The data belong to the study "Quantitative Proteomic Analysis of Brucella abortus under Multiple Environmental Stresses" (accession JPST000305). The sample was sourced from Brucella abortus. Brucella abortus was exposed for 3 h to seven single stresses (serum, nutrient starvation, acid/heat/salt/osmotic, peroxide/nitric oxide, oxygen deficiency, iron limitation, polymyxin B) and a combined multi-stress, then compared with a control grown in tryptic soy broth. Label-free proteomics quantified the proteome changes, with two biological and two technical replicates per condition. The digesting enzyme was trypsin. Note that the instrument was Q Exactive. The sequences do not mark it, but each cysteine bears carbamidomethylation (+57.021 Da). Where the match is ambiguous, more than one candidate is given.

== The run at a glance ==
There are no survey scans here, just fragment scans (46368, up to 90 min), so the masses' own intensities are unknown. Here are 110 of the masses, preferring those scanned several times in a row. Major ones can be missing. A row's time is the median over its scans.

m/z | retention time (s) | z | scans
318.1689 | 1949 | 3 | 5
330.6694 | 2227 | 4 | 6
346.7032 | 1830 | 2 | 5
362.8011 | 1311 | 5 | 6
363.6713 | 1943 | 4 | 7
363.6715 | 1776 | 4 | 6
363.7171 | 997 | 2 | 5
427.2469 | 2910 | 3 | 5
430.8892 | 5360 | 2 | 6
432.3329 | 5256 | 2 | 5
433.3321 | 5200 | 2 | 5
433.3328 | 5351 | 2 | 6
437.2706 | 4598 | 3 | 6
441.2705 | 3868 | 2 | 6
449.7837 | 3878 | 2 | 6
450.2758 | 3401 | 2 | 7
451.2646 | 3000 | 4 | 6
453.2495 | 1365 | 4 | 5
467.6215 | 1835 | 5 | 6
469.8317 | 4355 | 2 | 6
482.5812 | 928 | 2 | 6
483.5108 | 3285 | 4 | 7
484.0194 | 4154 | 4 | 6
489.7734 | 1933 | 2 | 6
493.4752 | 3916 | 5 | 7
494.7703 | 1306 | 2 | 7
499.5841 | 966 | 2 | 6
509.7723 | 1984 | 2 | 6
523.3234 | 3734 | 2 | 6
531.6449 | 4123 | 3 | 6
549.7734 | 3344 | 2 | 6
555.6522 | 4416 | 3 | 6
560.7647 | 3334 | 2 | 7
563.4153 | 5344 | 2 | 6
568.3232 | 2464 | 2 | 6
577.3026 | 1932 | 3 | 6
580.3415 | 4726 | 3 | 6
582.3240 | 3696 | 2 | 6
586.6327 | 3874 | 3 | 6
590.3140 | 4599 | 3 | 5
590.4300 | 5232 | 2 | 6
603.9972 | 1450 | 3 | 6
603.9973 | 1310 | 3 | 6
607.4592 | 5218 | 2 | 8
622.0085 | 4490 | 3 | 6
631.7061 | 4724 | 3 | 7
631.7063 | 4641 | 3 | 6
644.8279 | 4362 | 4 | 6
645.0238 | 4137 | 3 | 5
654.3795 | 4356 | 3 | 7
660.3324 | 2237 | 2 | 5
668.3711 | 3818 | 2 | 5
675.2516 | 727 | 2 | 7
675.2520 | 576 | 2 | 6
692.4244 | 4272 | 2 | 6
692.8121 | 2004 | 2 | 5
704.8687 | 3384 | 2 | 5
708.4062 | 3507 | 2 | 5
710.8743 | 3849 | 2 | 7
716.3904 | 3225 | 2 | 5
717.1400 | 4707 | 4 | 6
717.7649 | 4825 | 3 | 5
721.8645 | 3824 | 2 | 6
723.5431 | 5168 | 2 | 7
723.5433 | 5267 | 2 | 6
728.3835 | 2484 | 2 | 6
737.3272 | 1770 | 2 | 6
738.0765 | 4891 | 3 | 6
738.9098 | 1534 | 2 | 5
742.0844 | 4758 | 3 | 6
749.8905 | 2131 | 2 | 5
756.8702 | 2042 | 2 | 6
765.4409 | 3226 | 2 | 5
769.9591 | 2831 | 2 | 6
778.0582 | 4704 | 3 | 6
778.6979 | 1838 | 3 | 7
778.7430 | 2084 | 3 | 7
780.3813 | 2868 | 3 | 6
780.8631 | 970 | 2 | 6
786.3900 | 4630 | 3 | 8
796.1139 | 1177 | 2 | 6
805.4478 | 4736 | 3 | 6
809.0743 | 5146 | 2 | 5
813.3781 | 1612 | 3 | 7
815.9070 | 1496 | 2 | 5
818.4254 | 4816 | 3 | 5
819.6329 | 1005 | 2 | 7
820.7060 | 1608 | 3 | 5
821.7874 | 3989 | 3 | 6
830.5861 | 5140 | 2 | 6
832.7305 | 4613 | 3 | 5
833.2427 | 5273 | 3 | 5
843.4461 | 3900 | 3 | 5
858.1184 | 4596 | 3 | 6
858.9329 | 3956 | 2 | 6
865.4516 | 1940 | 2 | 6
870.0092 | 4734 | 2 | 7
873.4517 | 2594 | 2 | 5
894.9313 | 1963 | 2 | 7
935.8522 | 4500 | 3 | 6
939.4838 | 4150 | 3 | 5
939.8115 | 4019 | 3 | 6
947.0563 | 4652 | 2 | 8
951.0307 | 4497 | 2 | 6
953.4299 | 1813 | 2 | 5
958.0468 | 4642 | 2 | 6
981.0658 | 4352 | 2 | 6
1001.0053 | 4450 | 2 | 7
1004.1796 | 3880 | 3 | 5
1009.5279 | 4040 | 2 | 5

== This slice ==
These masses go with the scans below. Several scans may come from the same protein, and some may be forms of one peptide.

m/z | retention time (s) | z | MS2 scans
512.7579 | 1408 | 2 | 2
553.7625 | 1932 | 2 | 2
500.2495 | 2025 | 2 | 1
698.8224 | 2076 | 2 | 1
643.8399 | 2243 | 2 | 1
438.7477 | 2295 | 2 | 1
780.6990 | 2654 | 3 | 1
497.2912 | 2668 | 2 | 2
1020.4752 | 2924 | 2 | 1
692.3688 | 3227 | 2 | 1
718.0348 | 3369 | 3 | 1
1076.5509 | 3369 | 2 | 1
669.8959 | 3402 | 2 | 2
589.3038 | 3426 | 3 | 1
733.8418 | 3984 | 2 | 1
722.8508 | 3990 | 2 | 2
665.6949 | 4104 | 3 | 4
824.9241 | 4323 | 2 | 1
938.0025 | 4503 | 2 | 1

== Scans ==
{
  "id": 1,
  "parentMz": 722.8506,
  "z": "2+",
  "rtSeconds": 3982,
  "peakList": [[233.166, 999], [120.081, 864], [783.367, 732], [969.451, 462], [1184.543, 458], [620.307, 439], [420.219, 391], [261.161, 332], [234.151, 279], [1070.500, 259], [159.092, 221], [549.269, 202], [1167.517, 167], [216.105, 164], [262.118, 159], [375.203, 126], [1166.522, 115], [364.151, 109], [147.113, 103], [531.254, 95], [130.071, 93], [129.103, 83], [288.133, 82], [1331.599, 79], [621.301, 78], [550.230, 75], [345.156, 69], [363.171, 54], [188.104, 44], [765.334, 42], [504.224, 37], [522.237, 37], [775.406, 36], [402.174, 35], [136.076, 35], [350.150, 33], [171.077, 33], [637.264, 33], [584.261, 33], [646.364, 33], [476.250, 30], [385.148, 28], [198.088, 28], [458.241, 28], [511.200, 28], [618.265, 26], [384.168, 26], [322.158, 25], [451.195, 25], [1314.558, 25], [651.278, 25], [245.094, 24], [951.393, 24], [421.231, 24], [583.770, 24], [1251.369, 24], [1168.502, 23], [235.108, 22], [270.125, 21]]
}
Ions assigned: {"y1 +K": 147.11, "y3 +WS": 420.22, "y4 +E": 549.27, "y5 +A": 620.31, "y6 +Y": 783.37, "y7 +W": 969.45, "y8 +T": 1070.50, "y9 +N": 1184.54, "y10 +F": 1331.60, "b2 +LF": 261.16, "b3 +N": 375.20, "b4 +T": 476.25, "y1-H2O": 129.10, "y4-H2O": 531.25, "y9-H2O": 1166.52, "y9-NH3": 1167.52, "y9-H2O^2": 583.77, "y9-NH3^2": 584.26, "b4-H2O": 458.24, "a2": 233.17, "int YA": 235.11, "int FN": 262.12, "int TW-H2O": 270.13, "int TW": 288.13, "int WY-CO": 322.16, "int WY": 350.15, "int YAE": 364.15, "int TWYA": 522.24, "int WYAE": 550.23, "imm F": 120.08, "imm Y": 136.08, "imm W": 159.09}
Sequence: LFNTWYAEWSK - 0.99

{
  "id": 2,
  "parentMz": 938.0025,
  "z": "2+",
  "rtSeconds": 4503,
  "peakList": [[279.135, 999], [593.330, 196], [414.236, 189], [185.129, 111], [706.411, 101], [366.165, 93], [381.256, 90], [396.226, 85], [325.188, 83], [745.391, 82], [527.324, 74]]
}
Ions assigned: {"y2 +PY": 279.14, "y3 +S": 366.17, "b2 +AI": 185.13, "b6": 527.32, "int PDLPAV": 593.33}
Sequence: AILSAAPDLPAVIYNSPY - 0.60

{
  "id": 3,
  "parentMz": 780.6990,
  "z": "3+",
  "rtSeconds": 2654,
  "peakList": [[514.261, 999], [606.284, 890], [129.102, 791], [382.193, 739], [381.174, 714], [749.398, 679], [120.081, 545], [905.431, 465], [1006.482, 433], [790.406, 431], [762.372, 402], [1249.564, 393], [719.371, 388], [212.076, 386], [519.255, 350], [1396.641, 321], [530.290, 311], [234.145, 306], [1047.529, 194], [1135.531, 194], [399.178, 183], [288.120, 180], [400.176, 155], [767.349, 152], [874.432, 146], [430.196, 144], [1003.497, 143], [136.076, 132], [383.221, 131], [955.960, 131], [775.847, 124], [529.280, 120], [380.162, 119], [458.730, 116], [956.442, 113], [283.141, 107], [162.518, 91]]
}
Ions assigned: {"y4": 519.26, "y5 +S": 606.28, "y6 +L": 719.37, "y7 +A": 790.41, "y8 +D": 905.43, "y9 +T": 1006.48, "y10 +E": 1135.53, "y11 +N": 1249.56, "y12 +F": 1396.64, "y13^2 +H": 767.35, "y15^2 +TL": 874.43, "y16^2 +Y": 955.96, "b4": 430.20, "b13^2": 775.85, "b3-H2O": 283.14, "int TDA": 288.12, "int HFN": 399.18, "imm F": 120.08, "imm Y": 136.08}
Sequence: GDKEYTLHFNETDALSESQR - 0.99

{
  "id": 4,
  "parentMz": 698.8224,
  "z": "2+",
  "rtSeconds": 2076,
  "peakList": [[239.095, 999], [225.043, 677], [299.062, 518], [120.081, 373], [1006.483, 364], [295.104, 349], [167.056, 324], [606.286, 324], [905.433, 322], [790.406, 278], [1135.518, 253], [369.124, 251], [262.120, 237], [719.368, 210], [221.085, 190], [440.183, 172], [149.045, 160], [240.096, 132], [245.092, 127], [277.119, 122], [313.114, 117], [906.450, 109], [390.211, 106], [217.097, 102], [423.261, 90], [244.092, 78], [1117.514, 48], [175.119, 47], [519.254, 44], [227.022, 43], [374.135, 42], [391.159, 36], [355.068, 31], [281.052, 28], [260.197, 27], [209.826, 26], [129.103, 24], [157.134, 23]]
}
Compared with scan 3, this peptide measures about 943.44 Da lighter. Shared peaks include scan 3's y4, y5, y6, y7, y8, y9 and y10.
Ions assigned: {"y1 +R": 175.12, "y3 +SQ": 390.21, "y4 +E": 519.25, "y5 +S": 606.29, "y6 +L": 719.37, "y7 +A": 790.41, "y8 +D": 905.43, "y9 +T": 1006.48, "y10 +E": 1135.52, "b2 +FN": 262.12, "b3 +E": 391.16, "y10-H2O": 1117.51, "b2-NH3": 245.09, "b3-NH3": 374.14, "imm F": 120.08}
Sequence: FNETDALSESQR - 0.99

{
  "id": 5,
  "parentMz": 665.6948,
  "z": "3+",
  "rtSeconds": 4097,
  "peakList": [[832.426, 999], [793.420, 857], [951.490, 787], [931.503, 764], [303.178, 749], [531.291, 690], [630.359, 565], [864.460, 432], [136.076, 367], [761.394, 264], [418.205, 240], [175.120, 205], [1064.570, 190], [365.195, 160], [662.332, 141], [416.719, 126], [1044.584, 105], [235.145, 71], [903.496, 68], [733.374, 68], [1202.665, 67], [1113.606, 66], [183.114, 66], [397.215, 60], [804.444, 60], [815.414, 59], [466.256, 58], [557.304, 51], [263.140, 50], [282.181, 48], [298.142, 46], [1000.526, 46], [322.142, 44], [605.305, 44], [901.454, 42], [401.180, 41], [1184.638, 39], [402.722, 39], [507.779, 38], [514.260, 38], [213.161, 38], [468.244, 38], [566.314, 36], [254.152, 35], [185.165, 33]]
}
Ions assigned: {"y1 +R": 175.12, "y3 +GA": 303.18, "y4 +D": 418.21, "y5 +L": 531.29, "y6 +V": 630.36, "y7 +Y": 793.42, "y7^2": 397.22, "y8 +A": 864.46, "y9 +S": 951.49, "y10 +L": 1064.57, "b3 +LNH": 365.20, "b6 +PEA": 662.33, "b7 +V": 761.39, "b8 +A": 832.43, "b8^2": 416.72, "b9 +V": 931.50, "b9^2": 466.26, "b10 +L": 1044.58, "b11^2 +S": 566.31, "b12 +A": 1202.67, "y4-NH3": 401.18, "y5-NH3": 514.26, "b8-NH3": 815.41, "b11-H2O": 1113.61, "b11-H2O^2": 557.30, "b12-H2O": 1184.64, "a8": 804.44, "int VL-CO": 185.17, "int VL": 213.16, "int YV-CO": 235.15, "int YV": 263.14, "int PEA": 298.14, "int SAY": 322.14, "int PEAVA": 468.24, "imm Y": 136.08}
Sequence: LNHPEAVAVLSAYVLDGAR - 0.99

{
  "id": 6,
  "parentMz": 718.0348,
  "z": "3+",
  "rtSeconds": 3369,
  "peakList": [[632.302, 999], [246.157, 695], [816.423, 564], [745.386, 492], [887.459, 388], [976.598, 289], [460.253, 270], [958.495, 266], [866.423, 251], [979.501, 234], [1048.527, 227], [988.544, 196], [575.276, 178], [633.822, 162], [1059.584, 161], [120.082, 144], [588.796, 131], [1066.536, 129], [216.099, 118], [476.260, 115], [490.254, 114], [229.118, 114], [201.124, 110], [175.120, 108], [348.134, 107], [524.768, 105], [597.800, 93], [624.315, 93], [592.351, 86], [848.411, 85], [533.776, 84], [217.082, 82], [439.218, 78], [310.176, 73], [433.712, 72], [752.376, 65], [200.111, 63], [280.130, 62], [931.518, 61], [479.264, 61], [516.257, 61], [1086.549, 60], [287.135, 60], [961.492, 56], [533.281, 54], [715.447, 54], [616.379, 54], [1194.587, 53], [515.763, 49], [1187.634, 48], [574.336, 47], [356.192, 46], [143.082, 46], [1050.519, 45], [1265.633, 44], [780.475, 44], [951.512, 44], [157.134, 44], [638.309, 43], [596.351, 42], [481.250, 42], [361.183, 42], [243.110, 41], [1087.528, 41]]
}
Ions assigned: {"y1 +R": 175.12, "y2 +A": 246.16, "y3 +D": 361.18, "y4 +V": 460.25, "y5 +D": 575.28, "y6 +G": 632.30, "y7 +L": 745.39, "y8 +A": 816.42, "y9 +A": 887.46, "y10 +A": 958.50, "y11 +Q": 1086.55, "b2 +EV": 229.12, "b4 +IH": 479.26, "b5 +L": 592.35, "b6 +C": 752.38, "b7 +N": 866.42, "b7^2": 433.71, "b8 +L": 979.50, "b8^2": 490.25, "b9 +S": 1066.54, "b9^2": 533.78, "b10 +Q": 1194.59, "b10^2": 597.80, "b11 +A": 1265.63, "b5-H2O": 574.34, "b7-H2O": 848.41, "b8-H2O": 961.49, "b8-H2O^2": 481.25, "b9-H2O": 1048.53, "b9-H2O^2": 524.77, "b10-H2O^2": 588.80, "b11-H2O^2": 624.32, "a2": 201.12, "a8": 951.51, "int AA": 143.08, "int SQ": 216.10, "int SQA": 287.14}
Sequence: EVIHLCNLSQAAALGDVDAR - 0.99

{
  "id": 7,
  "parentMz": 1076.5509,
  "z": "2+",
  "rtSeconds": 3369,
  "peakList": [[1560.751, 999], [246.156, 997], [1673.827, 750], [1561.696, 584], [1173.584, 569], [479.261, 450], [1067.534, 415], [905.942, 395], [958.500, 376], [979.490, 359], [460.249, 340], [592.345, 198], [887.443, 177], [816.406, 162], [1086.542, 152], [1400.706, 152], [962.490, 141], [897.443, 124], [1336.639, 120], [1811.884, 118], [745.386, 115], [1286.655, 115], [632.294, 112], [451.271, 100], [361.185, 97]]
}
Same neutral mass as scan 6, in a different charge state and at about the same time. Shared peaks include that scan's y3, y4, y6, y7, y8, y9, y10 and y11.
Ions assigned: {"y2 +AR": 246.16, "y3 +D": 361.19, "y4 +V": 460.25, "y6 +GD": 632.29, "y7 +L": 745.39, "y8 +A": 816.41, "y9 +A": 887.44, "y10 +A": 958.50, "y11 +Q": 1086.54, "y12 +S": 1173.58, "y13 +L": 1286.66, "y14 +N": 1400.71, "y15 +C": 1560.75, "y16 +L": 1673.83, "y17^2 +H": 905.94, "y18^2 +I": 962.49, "b4": 479.26, "b5 +L": 592.35, "b8 +CNL": 979.49, "y17-NH3^2": 897.44, "precursor-H2O^2": 1067.53}
Sequence: EVIHLCNLSQAAALGDVDAR - 0.99

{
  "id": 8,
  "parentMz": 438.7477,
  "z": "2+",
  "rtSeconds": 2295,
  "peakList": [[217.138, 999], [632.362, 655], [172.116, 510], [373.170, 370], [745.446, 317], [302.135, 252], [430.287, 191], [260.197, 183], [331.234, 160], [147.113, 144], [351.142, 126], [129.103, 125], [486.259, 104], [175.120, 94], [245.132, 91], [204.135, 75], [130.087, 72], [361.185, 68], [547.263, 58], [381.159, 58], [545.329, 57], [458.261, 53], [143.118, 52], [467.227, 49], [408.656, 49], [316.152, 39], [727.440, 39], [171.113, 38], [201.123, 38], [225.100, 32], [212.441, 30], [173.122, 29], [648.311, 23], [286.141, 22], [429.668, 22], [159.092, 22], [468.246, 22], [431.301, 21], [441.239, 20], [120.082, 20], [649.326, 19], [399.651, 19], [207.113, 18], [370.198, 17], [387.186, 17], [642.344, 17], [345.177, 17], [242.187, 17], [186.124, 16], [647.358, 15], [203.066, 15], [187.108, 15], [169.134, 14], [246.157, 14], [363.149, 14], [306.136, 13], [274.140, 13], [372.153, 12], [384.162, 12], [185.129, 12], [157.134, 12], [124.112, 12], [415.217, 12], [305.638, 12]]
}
Ions assigned: {"y1 +K": 147.11, "y2 +L": 260.20, "y3 +A": 331.23, "y5 +DV": 545.33, "y6 +S": 632.36, "y7 +L": 745.45, "b2 +ML": 245.13, "y1-H2O": 129.10, "y1-NH3": 130.09, "y2-H2O": 242.19, "y7-H2O": 727.44, "a2": 217.14, "int VA-CO": 143.12, "int AL-CO": 157.13, "int VA": 171.11, "int AL": 185.13, "int LS": 201.12, "int SD": 203.07, "int DVA": 286.14, "int SDV": 302.14, "int LSD": 316.15, "int SDVA": 373.17, "int LSDV": 415.22}
Sequence: MLSDVALK - 0.99

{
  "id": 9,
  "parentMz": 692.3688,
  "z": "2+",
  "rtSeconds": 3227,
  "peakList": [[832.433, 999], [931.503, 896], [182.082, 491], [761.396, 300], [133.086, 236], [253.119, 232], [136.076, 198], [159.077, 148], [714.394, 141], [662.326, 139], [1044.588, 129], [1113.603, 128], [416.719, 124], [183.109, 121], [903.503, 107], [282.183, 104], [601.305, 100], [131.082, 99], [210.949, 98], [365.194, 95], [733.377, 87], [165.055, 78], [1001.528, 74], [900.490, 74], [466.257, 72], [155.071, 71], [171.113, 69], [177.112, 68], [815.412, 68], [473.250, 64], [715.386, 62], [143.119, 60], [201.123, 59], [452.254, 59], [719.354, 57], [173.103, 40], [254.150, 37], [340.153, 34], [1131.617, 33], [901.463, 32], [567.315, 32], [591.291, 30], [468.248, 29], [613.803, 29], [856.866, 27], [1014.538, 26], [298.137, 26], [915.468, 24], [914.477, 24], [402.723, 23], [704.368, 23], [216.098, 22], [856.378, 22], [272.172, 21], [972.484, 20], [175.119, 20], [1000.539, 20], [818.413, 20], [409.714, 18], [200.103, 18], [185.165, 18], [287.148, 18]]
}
Against scan 5, this peptide measures about 611.34 Da lighter. Shared peaks include that scan's b3, b6, b7, b8, b8^2, b9, b9^2 and b10. Shifted by that mass: that scan's y7 to 182.08 (y1 here), y8 to 253.12 (y2 here), y9 to 340.15 (y3 here).
Ions assigned: {"y1 +Y": 182.08, "y2 +A": 253.12, "y3 +S": 340.15, "b3 +LNH": 365.19, "b5 +PE": 591.29, "b6 +A": 662.33, "b7 +V": 761.40, "b8 +A": 832.43, "b8^2": 416.72, "b9 +V": 931.50, "b9^2": 466.26, "b10 +L": 1044.59, "b11 +S": 1131.62, "y10-H2O": 1001.53, "b8-NH3": 815.41, "b9-NH3": 914.48, "b11-H2O": 1113.60, "a9": 903.50, "int SA-CO": 131.08, "int AV-CO": 143.12, "int SA": 159.08, "int AV": 171.11, "int LS": 201.12, "int PEAVA": 468.25, "int PEAVAV": 567.32, "imm Y": 136.08}
Sequence: LNHPEAVAVLSAY - 0.99

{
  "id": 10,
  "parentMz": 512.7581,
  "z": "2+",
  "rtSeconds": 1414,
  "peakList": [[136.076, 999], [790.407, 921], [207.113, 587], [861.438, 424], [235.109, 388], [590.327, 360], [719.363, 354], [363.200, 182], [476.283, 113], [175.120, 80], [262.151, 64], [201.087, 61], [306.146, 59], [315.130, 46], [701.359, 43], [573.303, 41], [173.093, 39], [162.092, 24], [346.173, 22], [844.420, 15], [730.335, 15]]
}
Ions assigned: {"y1 +R": 175.12, "y2 +S": 262.15, "y3 +T": 363.20, "y4 +I": 476.28, "y5 +N": 590.33, "y6 +E": 719.36, "y7 +A": 790.41, "y8 +A": 861.44, "b2 +YA": 235.11, "b3 +A": 306.15, "y3-NH3": 346.17, "y5-NH3": 573.30, "y6-H2O": 701.36, "y8-NH3": 844.42, "a2": 207.11, "int AE-CO": 173.09, "int AE": 201.09, "int AEN": 315.13, "imm Y": 136.08}
Sequence: YAAENITSR - 0.99

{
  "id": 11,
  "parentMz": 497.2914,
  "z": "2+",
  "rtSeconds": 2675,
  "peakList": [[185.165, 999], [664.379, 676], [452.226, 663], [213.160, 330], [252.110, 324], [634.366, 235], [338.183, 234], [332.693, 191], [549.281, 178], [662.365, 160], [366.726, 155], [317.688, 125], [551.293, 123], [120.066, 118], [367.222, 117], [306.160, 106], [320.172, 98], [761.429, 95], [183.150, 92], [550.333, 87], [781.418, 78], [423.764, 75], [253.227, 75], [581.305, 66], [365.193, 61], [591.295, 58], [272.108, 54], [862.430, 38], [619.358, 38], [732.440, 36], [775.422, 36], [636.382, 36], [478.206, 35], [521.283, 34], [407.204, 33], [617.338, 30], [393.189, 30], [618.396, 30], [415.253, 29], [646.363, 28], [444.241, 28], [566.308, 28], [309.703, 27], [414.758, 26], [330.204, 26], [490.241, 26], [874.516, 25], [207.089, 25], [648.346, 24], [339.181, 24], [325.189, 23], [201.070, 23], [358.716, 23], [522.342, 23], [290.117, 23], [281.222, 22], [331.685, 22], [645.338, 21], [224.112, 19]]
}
Ions assigned: {"y1 +T": 120.07, "y3 +PI": 330.20, "y4 +N": 444.24, "y5 +H": 581.31, "y7 +SL": 781.42, "b2 +LV": 213.16, "b5 +SLH": 550.33, "b6 +N": 664.38, "b6^2": 332.69, "b7 +P": 761.43, "b8 +I": 874.52, "y6-NH3^2": 339.18, "b6-H2O": 646.36, "a2": 185.17, "a5": 522.34, "a6": 636.38, "int HN": 252.11, "int SLH-H2O": 320.17, "int NPI": 325.19, "int SLH": 338.18, "int LHN": 365.19, "int SLHN": 452.23}
Sequence: LVSLHNPIT - 0.99

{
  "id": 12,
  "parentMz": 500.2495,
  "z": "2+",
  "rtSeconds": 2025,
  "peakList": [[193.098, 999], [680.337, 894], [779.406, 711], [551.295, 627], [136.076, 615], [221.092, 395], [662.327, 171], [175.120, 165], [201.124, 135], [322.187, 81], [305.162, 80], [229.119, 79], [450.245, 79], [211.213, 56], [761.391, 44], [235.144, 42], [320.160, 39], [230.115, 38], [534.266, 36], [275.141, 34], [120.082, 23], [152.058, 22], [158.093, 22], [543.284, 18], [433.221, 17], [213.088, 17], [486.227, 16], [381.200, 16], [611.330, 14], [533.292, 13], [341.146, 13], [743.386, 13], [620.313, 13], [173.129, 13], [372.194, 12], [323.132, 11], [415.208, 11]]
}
Ions assigned: {"y1 +R": 175.12, "y2 +F": 322.19, "y3 +Q": 450.25, "y4 +T": 551.30, "y5 +E": 680.34, "y6 +V": 779.41, "b2 +GY": 221.09, "b3 +V": 320.16, "y1-NH3": 158.09, "y2-NH3": 305.16, "y3-NH3": 433.22, "y4-NH3": 534.27, "y5-H2O": 662.33, "y6-H2O": 761.39, "y6-H2O^2": 381.20, "a2": 193.10, "int VE-CO": 201.12, "int VE": 229.12, "int TQ": 230.12, "imm F": 120.08, "imm Y": 136.08}
Sequence: GYVETQFR - 0.99

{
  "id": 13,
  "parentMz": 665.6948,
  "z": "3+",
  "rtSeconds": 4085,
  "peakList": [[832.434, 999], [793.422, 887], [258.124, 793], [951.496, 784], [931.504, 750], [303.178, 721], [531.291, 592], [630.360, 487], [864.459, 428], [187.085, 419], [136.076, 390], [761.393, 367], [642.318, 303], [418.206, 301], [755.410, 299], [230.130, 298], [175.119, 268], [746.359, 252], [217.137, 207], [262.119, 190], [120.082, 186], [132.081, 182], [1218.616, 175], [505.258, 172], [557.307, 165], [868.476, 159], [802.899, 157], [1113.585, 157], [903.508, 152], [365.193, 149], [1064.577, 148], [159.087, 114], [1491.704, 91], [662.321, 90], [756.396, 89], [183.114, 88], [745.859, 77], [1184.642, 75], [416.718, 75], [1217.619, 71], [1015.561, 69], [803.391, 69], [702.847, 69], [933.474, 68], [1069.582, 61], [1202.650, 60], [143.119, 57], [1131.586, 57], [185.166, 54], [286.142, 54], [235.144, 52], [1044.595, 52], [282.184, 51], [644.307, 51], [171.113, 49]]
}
The same precursor as scan 5 and at about the same time. Recurring here: that scan's y3, y4, y5, y6, y7, y8, y9 and y10.
Ions assigned: {"y1 +R": 175.12, "y3 +GA": 303.18, "y4 +D": 418.21, "y5 +L": 531.29, "y6 +V": 630.36, "y7 +Y": 793.42, "y8 +A": 864.46, "y9 +S": 951.50, "y10 +L": 1064.58, "b3 +LNH": 365.19, "b6 +PEA": 662.32, "b7 +V": 761.39, "b8 +A": 832.43, "b8^2": 416.72, "b9 +V": 931.50, "b10 +L": 1044.60, "b12 +SA": 1202.65, "y9-H2O": 933.47, "b6-H2O": 644.31, "b11-H2O^2": 557.31, "b12-H2O": 1184.64, "a9": 903.51, "int AV-CO": 143.12, "int AV": 171.11, "int LDG": 286.14, "imm Y": 136.08}
Sequence: LNHPEAVAVLSAYVLDGAR - 0.99

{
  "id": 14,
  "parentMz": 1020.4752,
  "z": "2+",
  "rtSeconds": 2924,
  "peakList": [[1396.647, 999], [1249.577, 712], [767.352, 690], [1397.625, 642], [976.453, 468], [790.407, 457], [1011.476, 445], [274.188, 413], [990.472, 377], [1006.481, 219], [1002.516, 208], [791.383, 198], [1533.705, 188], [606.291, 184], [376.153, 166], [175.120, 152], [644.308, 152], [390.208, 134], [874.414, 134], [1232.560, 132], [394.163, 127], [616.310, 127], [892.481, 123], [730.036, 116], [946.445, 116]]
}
Compared with scan 3, the neutral mass is about 300.14 Da lighter. Shared peaks include scan 3's y5, y7, y9, y11, y12, y13^2 and y15^2.
Ions assigned: {"y1 +R": 175.12, "y3 +SQ": 390.21, "y5 +SE": 606.29, "y7 +AL": 790.41, "y9 +TD": 1006.48, "y11 +NE": 1249.58, "y12 +F": 1396.65, "y13 +H": 1533.71, "y13^2": 767.35, "y15^2 +TL": 874.41, "b3 +EYT": 394.16, "b5 +LH": 644.31, "b6 +F": 791.38, "y11-NH3": 1232.56, "b3-H2O": 376.15, "a5": 616.31, "precursor-H2O^2": 1011.48}
Sequence: EYTLHFNETDALSESQR - 0.99

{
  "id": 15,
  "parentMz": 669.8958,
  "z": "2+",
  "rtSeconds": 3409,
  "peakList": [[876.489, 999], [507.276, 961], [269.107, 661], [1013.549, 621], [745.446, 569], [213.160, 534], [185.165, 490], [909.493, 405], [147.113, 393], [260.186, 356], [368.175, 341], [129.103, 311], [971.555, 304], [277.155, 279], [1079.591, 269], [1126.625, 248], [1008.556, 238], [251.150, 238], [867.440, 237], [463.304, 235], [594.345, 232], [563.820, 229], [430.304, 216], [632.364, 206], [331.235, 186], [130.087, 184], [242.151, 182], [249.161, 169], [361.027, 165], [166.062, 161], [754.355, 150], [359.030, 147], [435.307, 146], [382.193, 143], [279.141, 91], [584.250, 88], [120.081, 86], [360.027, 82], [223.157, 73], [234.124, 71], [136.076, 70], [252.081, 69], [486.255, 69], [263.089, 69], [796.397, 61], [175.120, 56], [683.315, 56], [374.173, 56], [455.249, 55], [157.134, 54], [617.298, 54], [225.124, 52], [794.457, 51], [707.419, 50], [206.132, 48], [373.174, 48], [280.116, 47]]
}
Relative to scan 8, the neutral mass is about 462.30 Da heavier. Shared peaks include scan 8's y1, y3, y6 and y7.
Ions assigned: {"y1 +K": 147.11, "y3 +AL": 331.24, "y4 +V": 430.30, "y6 +SD": 632.36, "y7 +L": 745.45, "y8 +M": 876.49, "y9 +H": 1013.55, "y9^2": 507.28, "y10 +I": 1126.63, "y10^2": 563.82, "b2 +LV": 213.16, "b4 +IH": 463.30, "b5 +M": 594.35, "b7 +LS": 794.46, "b8 +D": 909.49, "b8^2": 455.25, "b9 +V": 1008.56, "b10 +A": 1079.59, "y1-H2O": 129.10, "y1-NH3": 130.09, "a2": 185.17, "a4": 435.31, "int IH-CO": 223.16, "int IH": 251.15, "int HM": 269.11, "int SDVA": 373.17, "int IHM": 382.19}
Sequence: LVIHMLSDVALK - 0.99

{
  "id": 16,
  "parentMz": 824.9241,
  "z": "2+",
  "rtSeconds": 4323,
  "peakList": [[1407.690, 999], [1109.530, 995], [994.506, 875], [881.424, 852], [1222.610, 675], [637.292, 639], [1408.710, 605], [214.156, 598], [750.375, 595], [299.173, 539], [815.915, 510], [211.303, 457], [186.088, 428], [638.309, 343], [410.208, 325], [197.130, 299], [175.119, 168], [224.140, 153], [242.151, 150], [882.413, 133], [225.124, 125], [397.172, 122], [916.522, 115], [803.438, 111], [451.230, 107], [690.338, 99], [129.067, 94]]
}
Ions assigned: {"y1 +R": 175.12, "y3 +FE": 451.23, "y5 +GE": 637.29, "y6 +I": 750.38, "y7 +M": 881.42, "y8 +L": 994.51, "y9 +D": 1109.53, "y10 +L": 1222.61, "y12 +GQ": 1407.69, "b2 +QL": 242.15, "b3 +G": 299.17, "b2-H2O": 224.14, "b2-NH3": 225.12, "b4-NH3": 410.21, "b6-NH3": 638.31, "a2": 214.16, "precursor-H2O^2": 815.92, "int GQ": 186.09}
Sequence: QLGQLDLMIGEFER - 0.99

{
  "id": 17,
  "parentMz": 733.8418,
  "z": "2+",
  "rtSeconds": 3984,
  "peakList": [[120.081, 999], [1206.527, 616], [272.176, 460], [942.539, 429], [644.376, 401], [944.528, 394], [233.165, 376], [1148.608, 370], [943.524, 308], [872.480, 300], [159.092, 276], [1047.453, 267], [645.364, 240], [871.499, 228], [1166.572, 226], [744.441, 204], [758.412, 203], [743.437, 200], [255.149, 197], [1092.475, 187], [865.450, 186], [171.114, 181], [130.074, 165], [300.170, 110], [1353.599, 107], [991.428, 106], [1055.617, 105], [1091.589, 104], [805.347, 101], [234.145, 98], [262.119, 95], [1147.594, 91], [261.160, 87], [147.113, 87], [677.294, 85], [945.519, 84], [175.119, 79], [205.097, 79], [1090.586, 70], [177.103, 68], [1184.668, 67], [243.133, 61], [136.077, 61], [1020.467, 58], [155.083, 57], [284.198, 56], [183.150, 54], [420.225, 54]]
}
Relative to scan 1, this peptide measures about 21.98 Da heavier. Recurring here: that scan's b2, y1 and y3. Moved by the same mass: scan 1's y6 to 805.35, y7 to 991.43, y8 to 1092.48, y9 to 1206.53, y10 to 1353.60.
Ions assigned: {"y1 +K": 147.11, "y2 +S": 234.15, "y3 +W": 420.23, "y6 +YAE[+21.9819]": 805.35, "y7 +W": 991.43, "y8 +T": 1092.48, "y9 +N": 1206.53, "y10 +F": 1353.60, "y10^2": 677.29, "b2 +LF": 261.16, "b8": 1047.45, "a2": 233.17, "imm F": 120.08, "imm Y": 136.08, "imm W": 159.09}
Sequence: LFNTWYAEWSK and a sodium ion in place of a proton (+21.982 Da), position not fixed by the fragments - 0.90

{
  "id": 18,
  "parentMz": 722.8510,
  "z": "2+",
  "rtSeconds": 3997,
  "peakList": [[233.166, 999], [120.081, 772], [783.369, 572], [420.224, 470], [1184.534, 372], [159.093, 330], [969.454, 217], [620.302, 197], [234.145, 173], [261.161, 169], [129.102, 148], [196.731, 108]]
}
Same precursor as scan 1 and at about the same time. The peaks in common include that scan's b2, y3, y5, y6, y7 and y9.
Ions assigned: {"y2 +SK": 234.15, "y3 +W": 420.22, "y5 +AE": 620.30, "y6 +Y": 783.37, "y7 +W": 969.45, "y9 +NT": 1184.53, "b2 +LF": 261.16, "y1-H2O": 129.10, "a2": 233.17, "imm F": 120.08, "imm W": 159.09}
Sequence: LFNTWYAEWSK - 0.99

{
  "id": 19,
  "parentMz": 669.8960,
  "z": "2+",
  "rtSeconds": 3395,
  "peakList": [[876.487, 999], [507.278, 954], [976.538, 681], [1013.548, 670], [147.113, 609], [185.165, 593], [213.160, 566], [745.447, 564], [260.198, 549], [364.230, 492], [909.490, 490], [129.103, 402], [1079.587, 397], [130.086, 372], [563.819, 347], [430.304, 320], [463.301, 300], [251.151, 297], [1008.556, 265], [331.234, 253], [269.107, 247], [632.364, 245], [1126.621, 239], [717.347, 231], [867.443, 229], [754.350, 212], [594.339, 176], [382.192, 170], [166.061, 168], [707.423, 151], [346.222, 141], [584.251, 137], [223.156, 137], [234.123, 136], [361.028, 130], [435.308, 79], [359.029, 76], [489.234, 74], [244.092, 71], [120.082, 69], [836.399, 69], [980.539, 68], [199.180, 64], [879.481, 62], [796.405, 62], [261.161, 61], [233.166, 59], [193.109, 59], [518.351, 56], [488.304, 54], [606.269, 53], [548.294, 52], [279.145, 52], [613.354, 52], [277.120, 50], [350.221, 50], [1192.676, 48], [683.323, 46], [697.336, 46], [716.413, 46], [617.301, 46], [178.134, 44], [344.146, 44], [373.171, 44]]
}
The same precursor as scan 15 and at about the same time. Shared peaks include scan 15's y3, y4, y6, y7, y8, y9, y9^2 and y10^2.
Ions assigned: {"y1 +K": 147.11, "y2 +L": 260.20, "y3 +A": 331.23, "y4 +V": 430.30, "y6 +SD": 632.36, "y7 +L": 745.45, "y8 +M": 876.49, "y9 +H": 1013.55, "y9^2": 507.28, "y10^2 +I": 563.82, "y11^2 +V": 613.35, "b2 +LV": 213.16, "b4 +IH": 463.30, "b5 +M": 594.34, "b6 +L": 707.42, "b8 +SD": 909.49, "b9 +V": 1008.56, "b10 +A": 1079.59, "b11 +L": 1192.68, "y1-H2O": 129.10, "y1-NH3": 130.09, "a2": 185.17, "a4": 435.31, "int IH-CO": 223.16, "int IH": 251.15, "int HM": 269.11, "int VIH": 350.22, "int SDVA": 373.17, "int IHM": 382.19}
Sequence: LVIHMLSDVALK - 0.99

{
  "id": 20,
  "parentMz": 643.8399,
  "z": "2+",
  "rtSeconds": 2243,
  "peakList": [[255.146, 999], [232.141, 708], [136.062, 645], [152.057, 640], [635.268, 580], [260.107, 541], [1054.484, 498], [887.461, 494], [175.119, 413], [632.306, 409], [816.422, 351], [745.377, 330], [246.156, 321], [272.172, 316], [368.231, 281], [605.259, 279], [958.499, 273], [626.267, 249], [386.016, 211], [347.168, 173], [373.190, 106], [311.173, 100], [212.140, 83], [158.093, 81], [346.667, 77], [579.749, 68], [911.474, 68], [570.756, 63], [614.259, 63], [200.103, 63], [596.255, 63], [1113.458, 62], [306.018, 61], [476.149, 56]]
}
Against scan 6, this peptide measures about 865.42 Da lighter. The peaks in common include that scan's y1, y2, y6, y7, y8, y9 and y10.
Ions assigned: {"y1 +R": 175.12, "y2 +A": 246.16, "y6": 632.31, "y7 +L": 745.38, "y8 +A": 816.42, "y9 +A": 887.46, "y10 +A": 958.50, "y1-NH3": 158.09, "b3-H2O": 311.17}
Sequence: LSQAAALGDVDAR - 0.99

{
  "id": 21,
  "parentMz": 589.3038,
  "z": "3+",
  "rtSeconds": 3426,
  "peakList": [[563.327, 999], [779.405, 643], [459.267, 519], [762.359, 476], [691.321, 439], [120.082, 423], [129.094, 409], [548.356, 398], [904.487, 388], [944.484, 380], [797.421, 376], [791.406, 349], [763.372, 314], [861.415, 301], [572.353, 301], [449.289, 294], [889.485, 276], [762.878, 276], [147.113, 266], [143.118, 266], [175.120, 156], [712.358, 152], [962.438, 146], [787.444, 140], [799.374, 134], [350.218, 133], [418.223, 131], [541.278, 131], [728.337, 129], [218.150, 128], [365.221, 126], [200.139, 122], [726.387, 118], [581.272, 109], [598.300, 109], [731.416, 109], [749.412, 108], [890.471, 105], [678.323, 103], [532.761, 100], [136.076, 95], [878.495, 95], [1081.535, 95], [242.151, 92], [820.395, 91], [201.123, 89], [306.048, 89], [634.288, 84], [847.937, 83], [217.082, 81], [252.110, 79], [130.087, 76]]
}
Ions assigned: {"y1 +K": 147.11, "y2 +A": 218.15, "y3 +F": 365.22, "y5 +PT": 563.33, "y6 +Y": 726.39, "y7 +A": 797.42, "y8 +F": 944.48, "y9 +H": 1081.54, "y9^2": 541.28, "y10^2 +N": 598.30, "y12^2 +DI": 712.36, "y13^2 +T": 762.88, "y15^2 +GI": 847.94, "b3 +AGI": 242.15, "y1-NH3": 130.09, "y2-H2O": 200.14, "y2-NH3": 201.12, "y7-H2O": 779.41, "y9-NH3^2": 532.76, "int TD": 217.08, "int NH": 252.11, "imm F": 120.08, "imm Y": 136.08}
Sequence: AGITDINHFAYPTFAK - 0.99
Likely co-fragmented peptide: GTLHPGDILVAGSEWGR/3 at m/z 588.97, with y1 175.12, y3 418.22, b7 678.32, y6 691.32, y7 762.36, b8 791.41, b9 904.49

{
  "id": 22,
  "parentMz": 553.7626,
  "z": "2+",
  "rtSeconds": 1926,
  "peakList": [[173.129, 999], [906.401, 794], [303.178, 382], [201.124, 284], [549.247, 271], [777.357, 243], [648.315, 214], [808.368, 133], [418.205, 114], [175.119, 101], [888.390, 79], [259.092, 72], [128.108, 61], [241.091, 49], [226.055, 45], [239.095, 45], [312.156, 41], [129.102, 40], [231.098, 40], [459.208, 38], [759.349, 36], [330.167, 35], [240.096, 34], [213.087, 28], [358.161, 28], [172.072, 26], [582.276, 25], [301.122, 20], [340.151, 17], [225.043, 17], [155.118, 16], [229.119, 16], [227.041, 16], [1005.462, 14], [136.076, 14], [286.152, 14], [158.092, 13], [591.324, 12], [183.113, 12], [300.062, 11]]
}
Ions assigned: {"y1 +R": 175.12, "y3 +GA": 303.18, "y4 +D": 418.21, "y5 +M": 549.25, "y6 +V": 648.32, "y7 +E": 777.36, "y8 +E": 906.40, "y9 +V": 1005.46, "b2 +TV": 201.12, "b3 +E": 330.17, "b4 +E": 459.21, "y1-NH3": 158.09, "y3-NH3": 286.15, "y7-H2O": 759.35, "y8-H2O": 888.39, "b2-H2O": 183.11, "b3-H2O": 312.16, "a2": 173.13, "int VE": 229.12, "int EE-CO": 231.10, "int EE": 259.09, "int VEE-H2O": 340.15, "int VEE": 358.16}
Sequence: TVEEVMDGAR - 0.99

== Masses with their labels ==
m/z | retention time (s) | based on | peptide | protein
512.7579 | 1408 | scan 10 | YAAENITSR | Dihydrodipicolinate synthase family protein (F8WJU9)
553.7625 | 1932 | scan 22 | TVEEVMDGAR | ureA2
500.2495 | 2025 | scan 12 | GYVETQFR | Dihydrodipicolinate synthase family protein (F8WJU9)
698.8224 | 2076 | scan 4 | FNETDALSESQR | Dihydrodipicolinate synthase family protein (F8WJU9)
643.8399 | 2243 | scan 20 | LSQAAALGDVDAR | Dihydrodipicolinate synthase family protein (F8WJU9)
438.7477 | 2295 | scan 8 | MLSDVALK | ureA2
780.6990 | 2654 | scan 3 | GDKEYTLHFNETDALSESQR | Dihydrodipicolinate synthase family protein (F8WJU9)
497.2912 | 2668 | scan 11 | LVSLHNPIT | ureA2
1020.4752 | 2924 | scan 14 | EYTLHFNETDALSESQR | Dihydrodipicolinate synthase family protein (F8WJU9)
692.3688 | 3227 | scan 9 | LNHPEAVAVLSAY | ureA2
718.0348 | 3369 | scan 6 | EVIHLCNLSQAAALGDVDAR | Dihydrodipicolinate synthase family protein (F8WJU9)
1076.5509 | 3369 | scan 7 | EVIHLCNLSQAAALGDVDAR | Dihydrodipicolinate synthase family protein (F8WJU9)
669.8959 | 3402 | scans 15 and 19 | LVIHMLSDVALK | ureA2
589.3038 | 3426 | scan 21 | AGITDINHFAYPTFAK | Flagellar export protein FliJ (Q57BS2)
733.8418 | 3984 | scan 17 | LFNTWYAEWSK plus a sodium ion in place of a proton (+21.982 Da), site not determined | Dihydrodipicolinate synthase family protein (F8WJU9)
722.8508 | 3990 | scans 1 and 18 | LFNTWYAEWSK | Dihydrodipicolinate synthase family protein (F8WJU9)
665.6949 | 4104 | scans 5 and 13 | LNHPEAVAVLSAYVLDGAR | ureA2
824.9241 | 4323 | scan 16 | QLGQLDLMIGEFER | Flagellar export protein FliJ (Q57BS2)
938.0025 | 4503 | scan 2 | AILSAAPDLPAVIYNSPY (uncertain) | Dihydrodipicolinate synthase family protein (F8WJU9), if the peptide is right

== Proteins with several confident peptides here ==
- Scans 1, 3, 4, 6, 7, 10, 12, 14, 17, 18 and 20: 8 peptides of Dihydrodipicolinate synthase family protein (BruAb2_0940, F8WJU9). These scans cover residues 174-182, 219-238 and 272-310 of its 320 residues. Scan 2 may belong here too.
- Scans 5, 8, 9, 11, 13, 15, 19 and 22: 6 peptides of Urease subunit gamma 2 (ureA2, Q57CF0). These scans cover residues 11-22, 30-48, 52-61 and 92-100 of its 100 residues.
- Scans 16 and 21: 2 peptides of Flagellar export protein FliJ (BruAb1_1587, Q57BS2). These scans cover residues 21-34 and 50-65 of its 130 residues.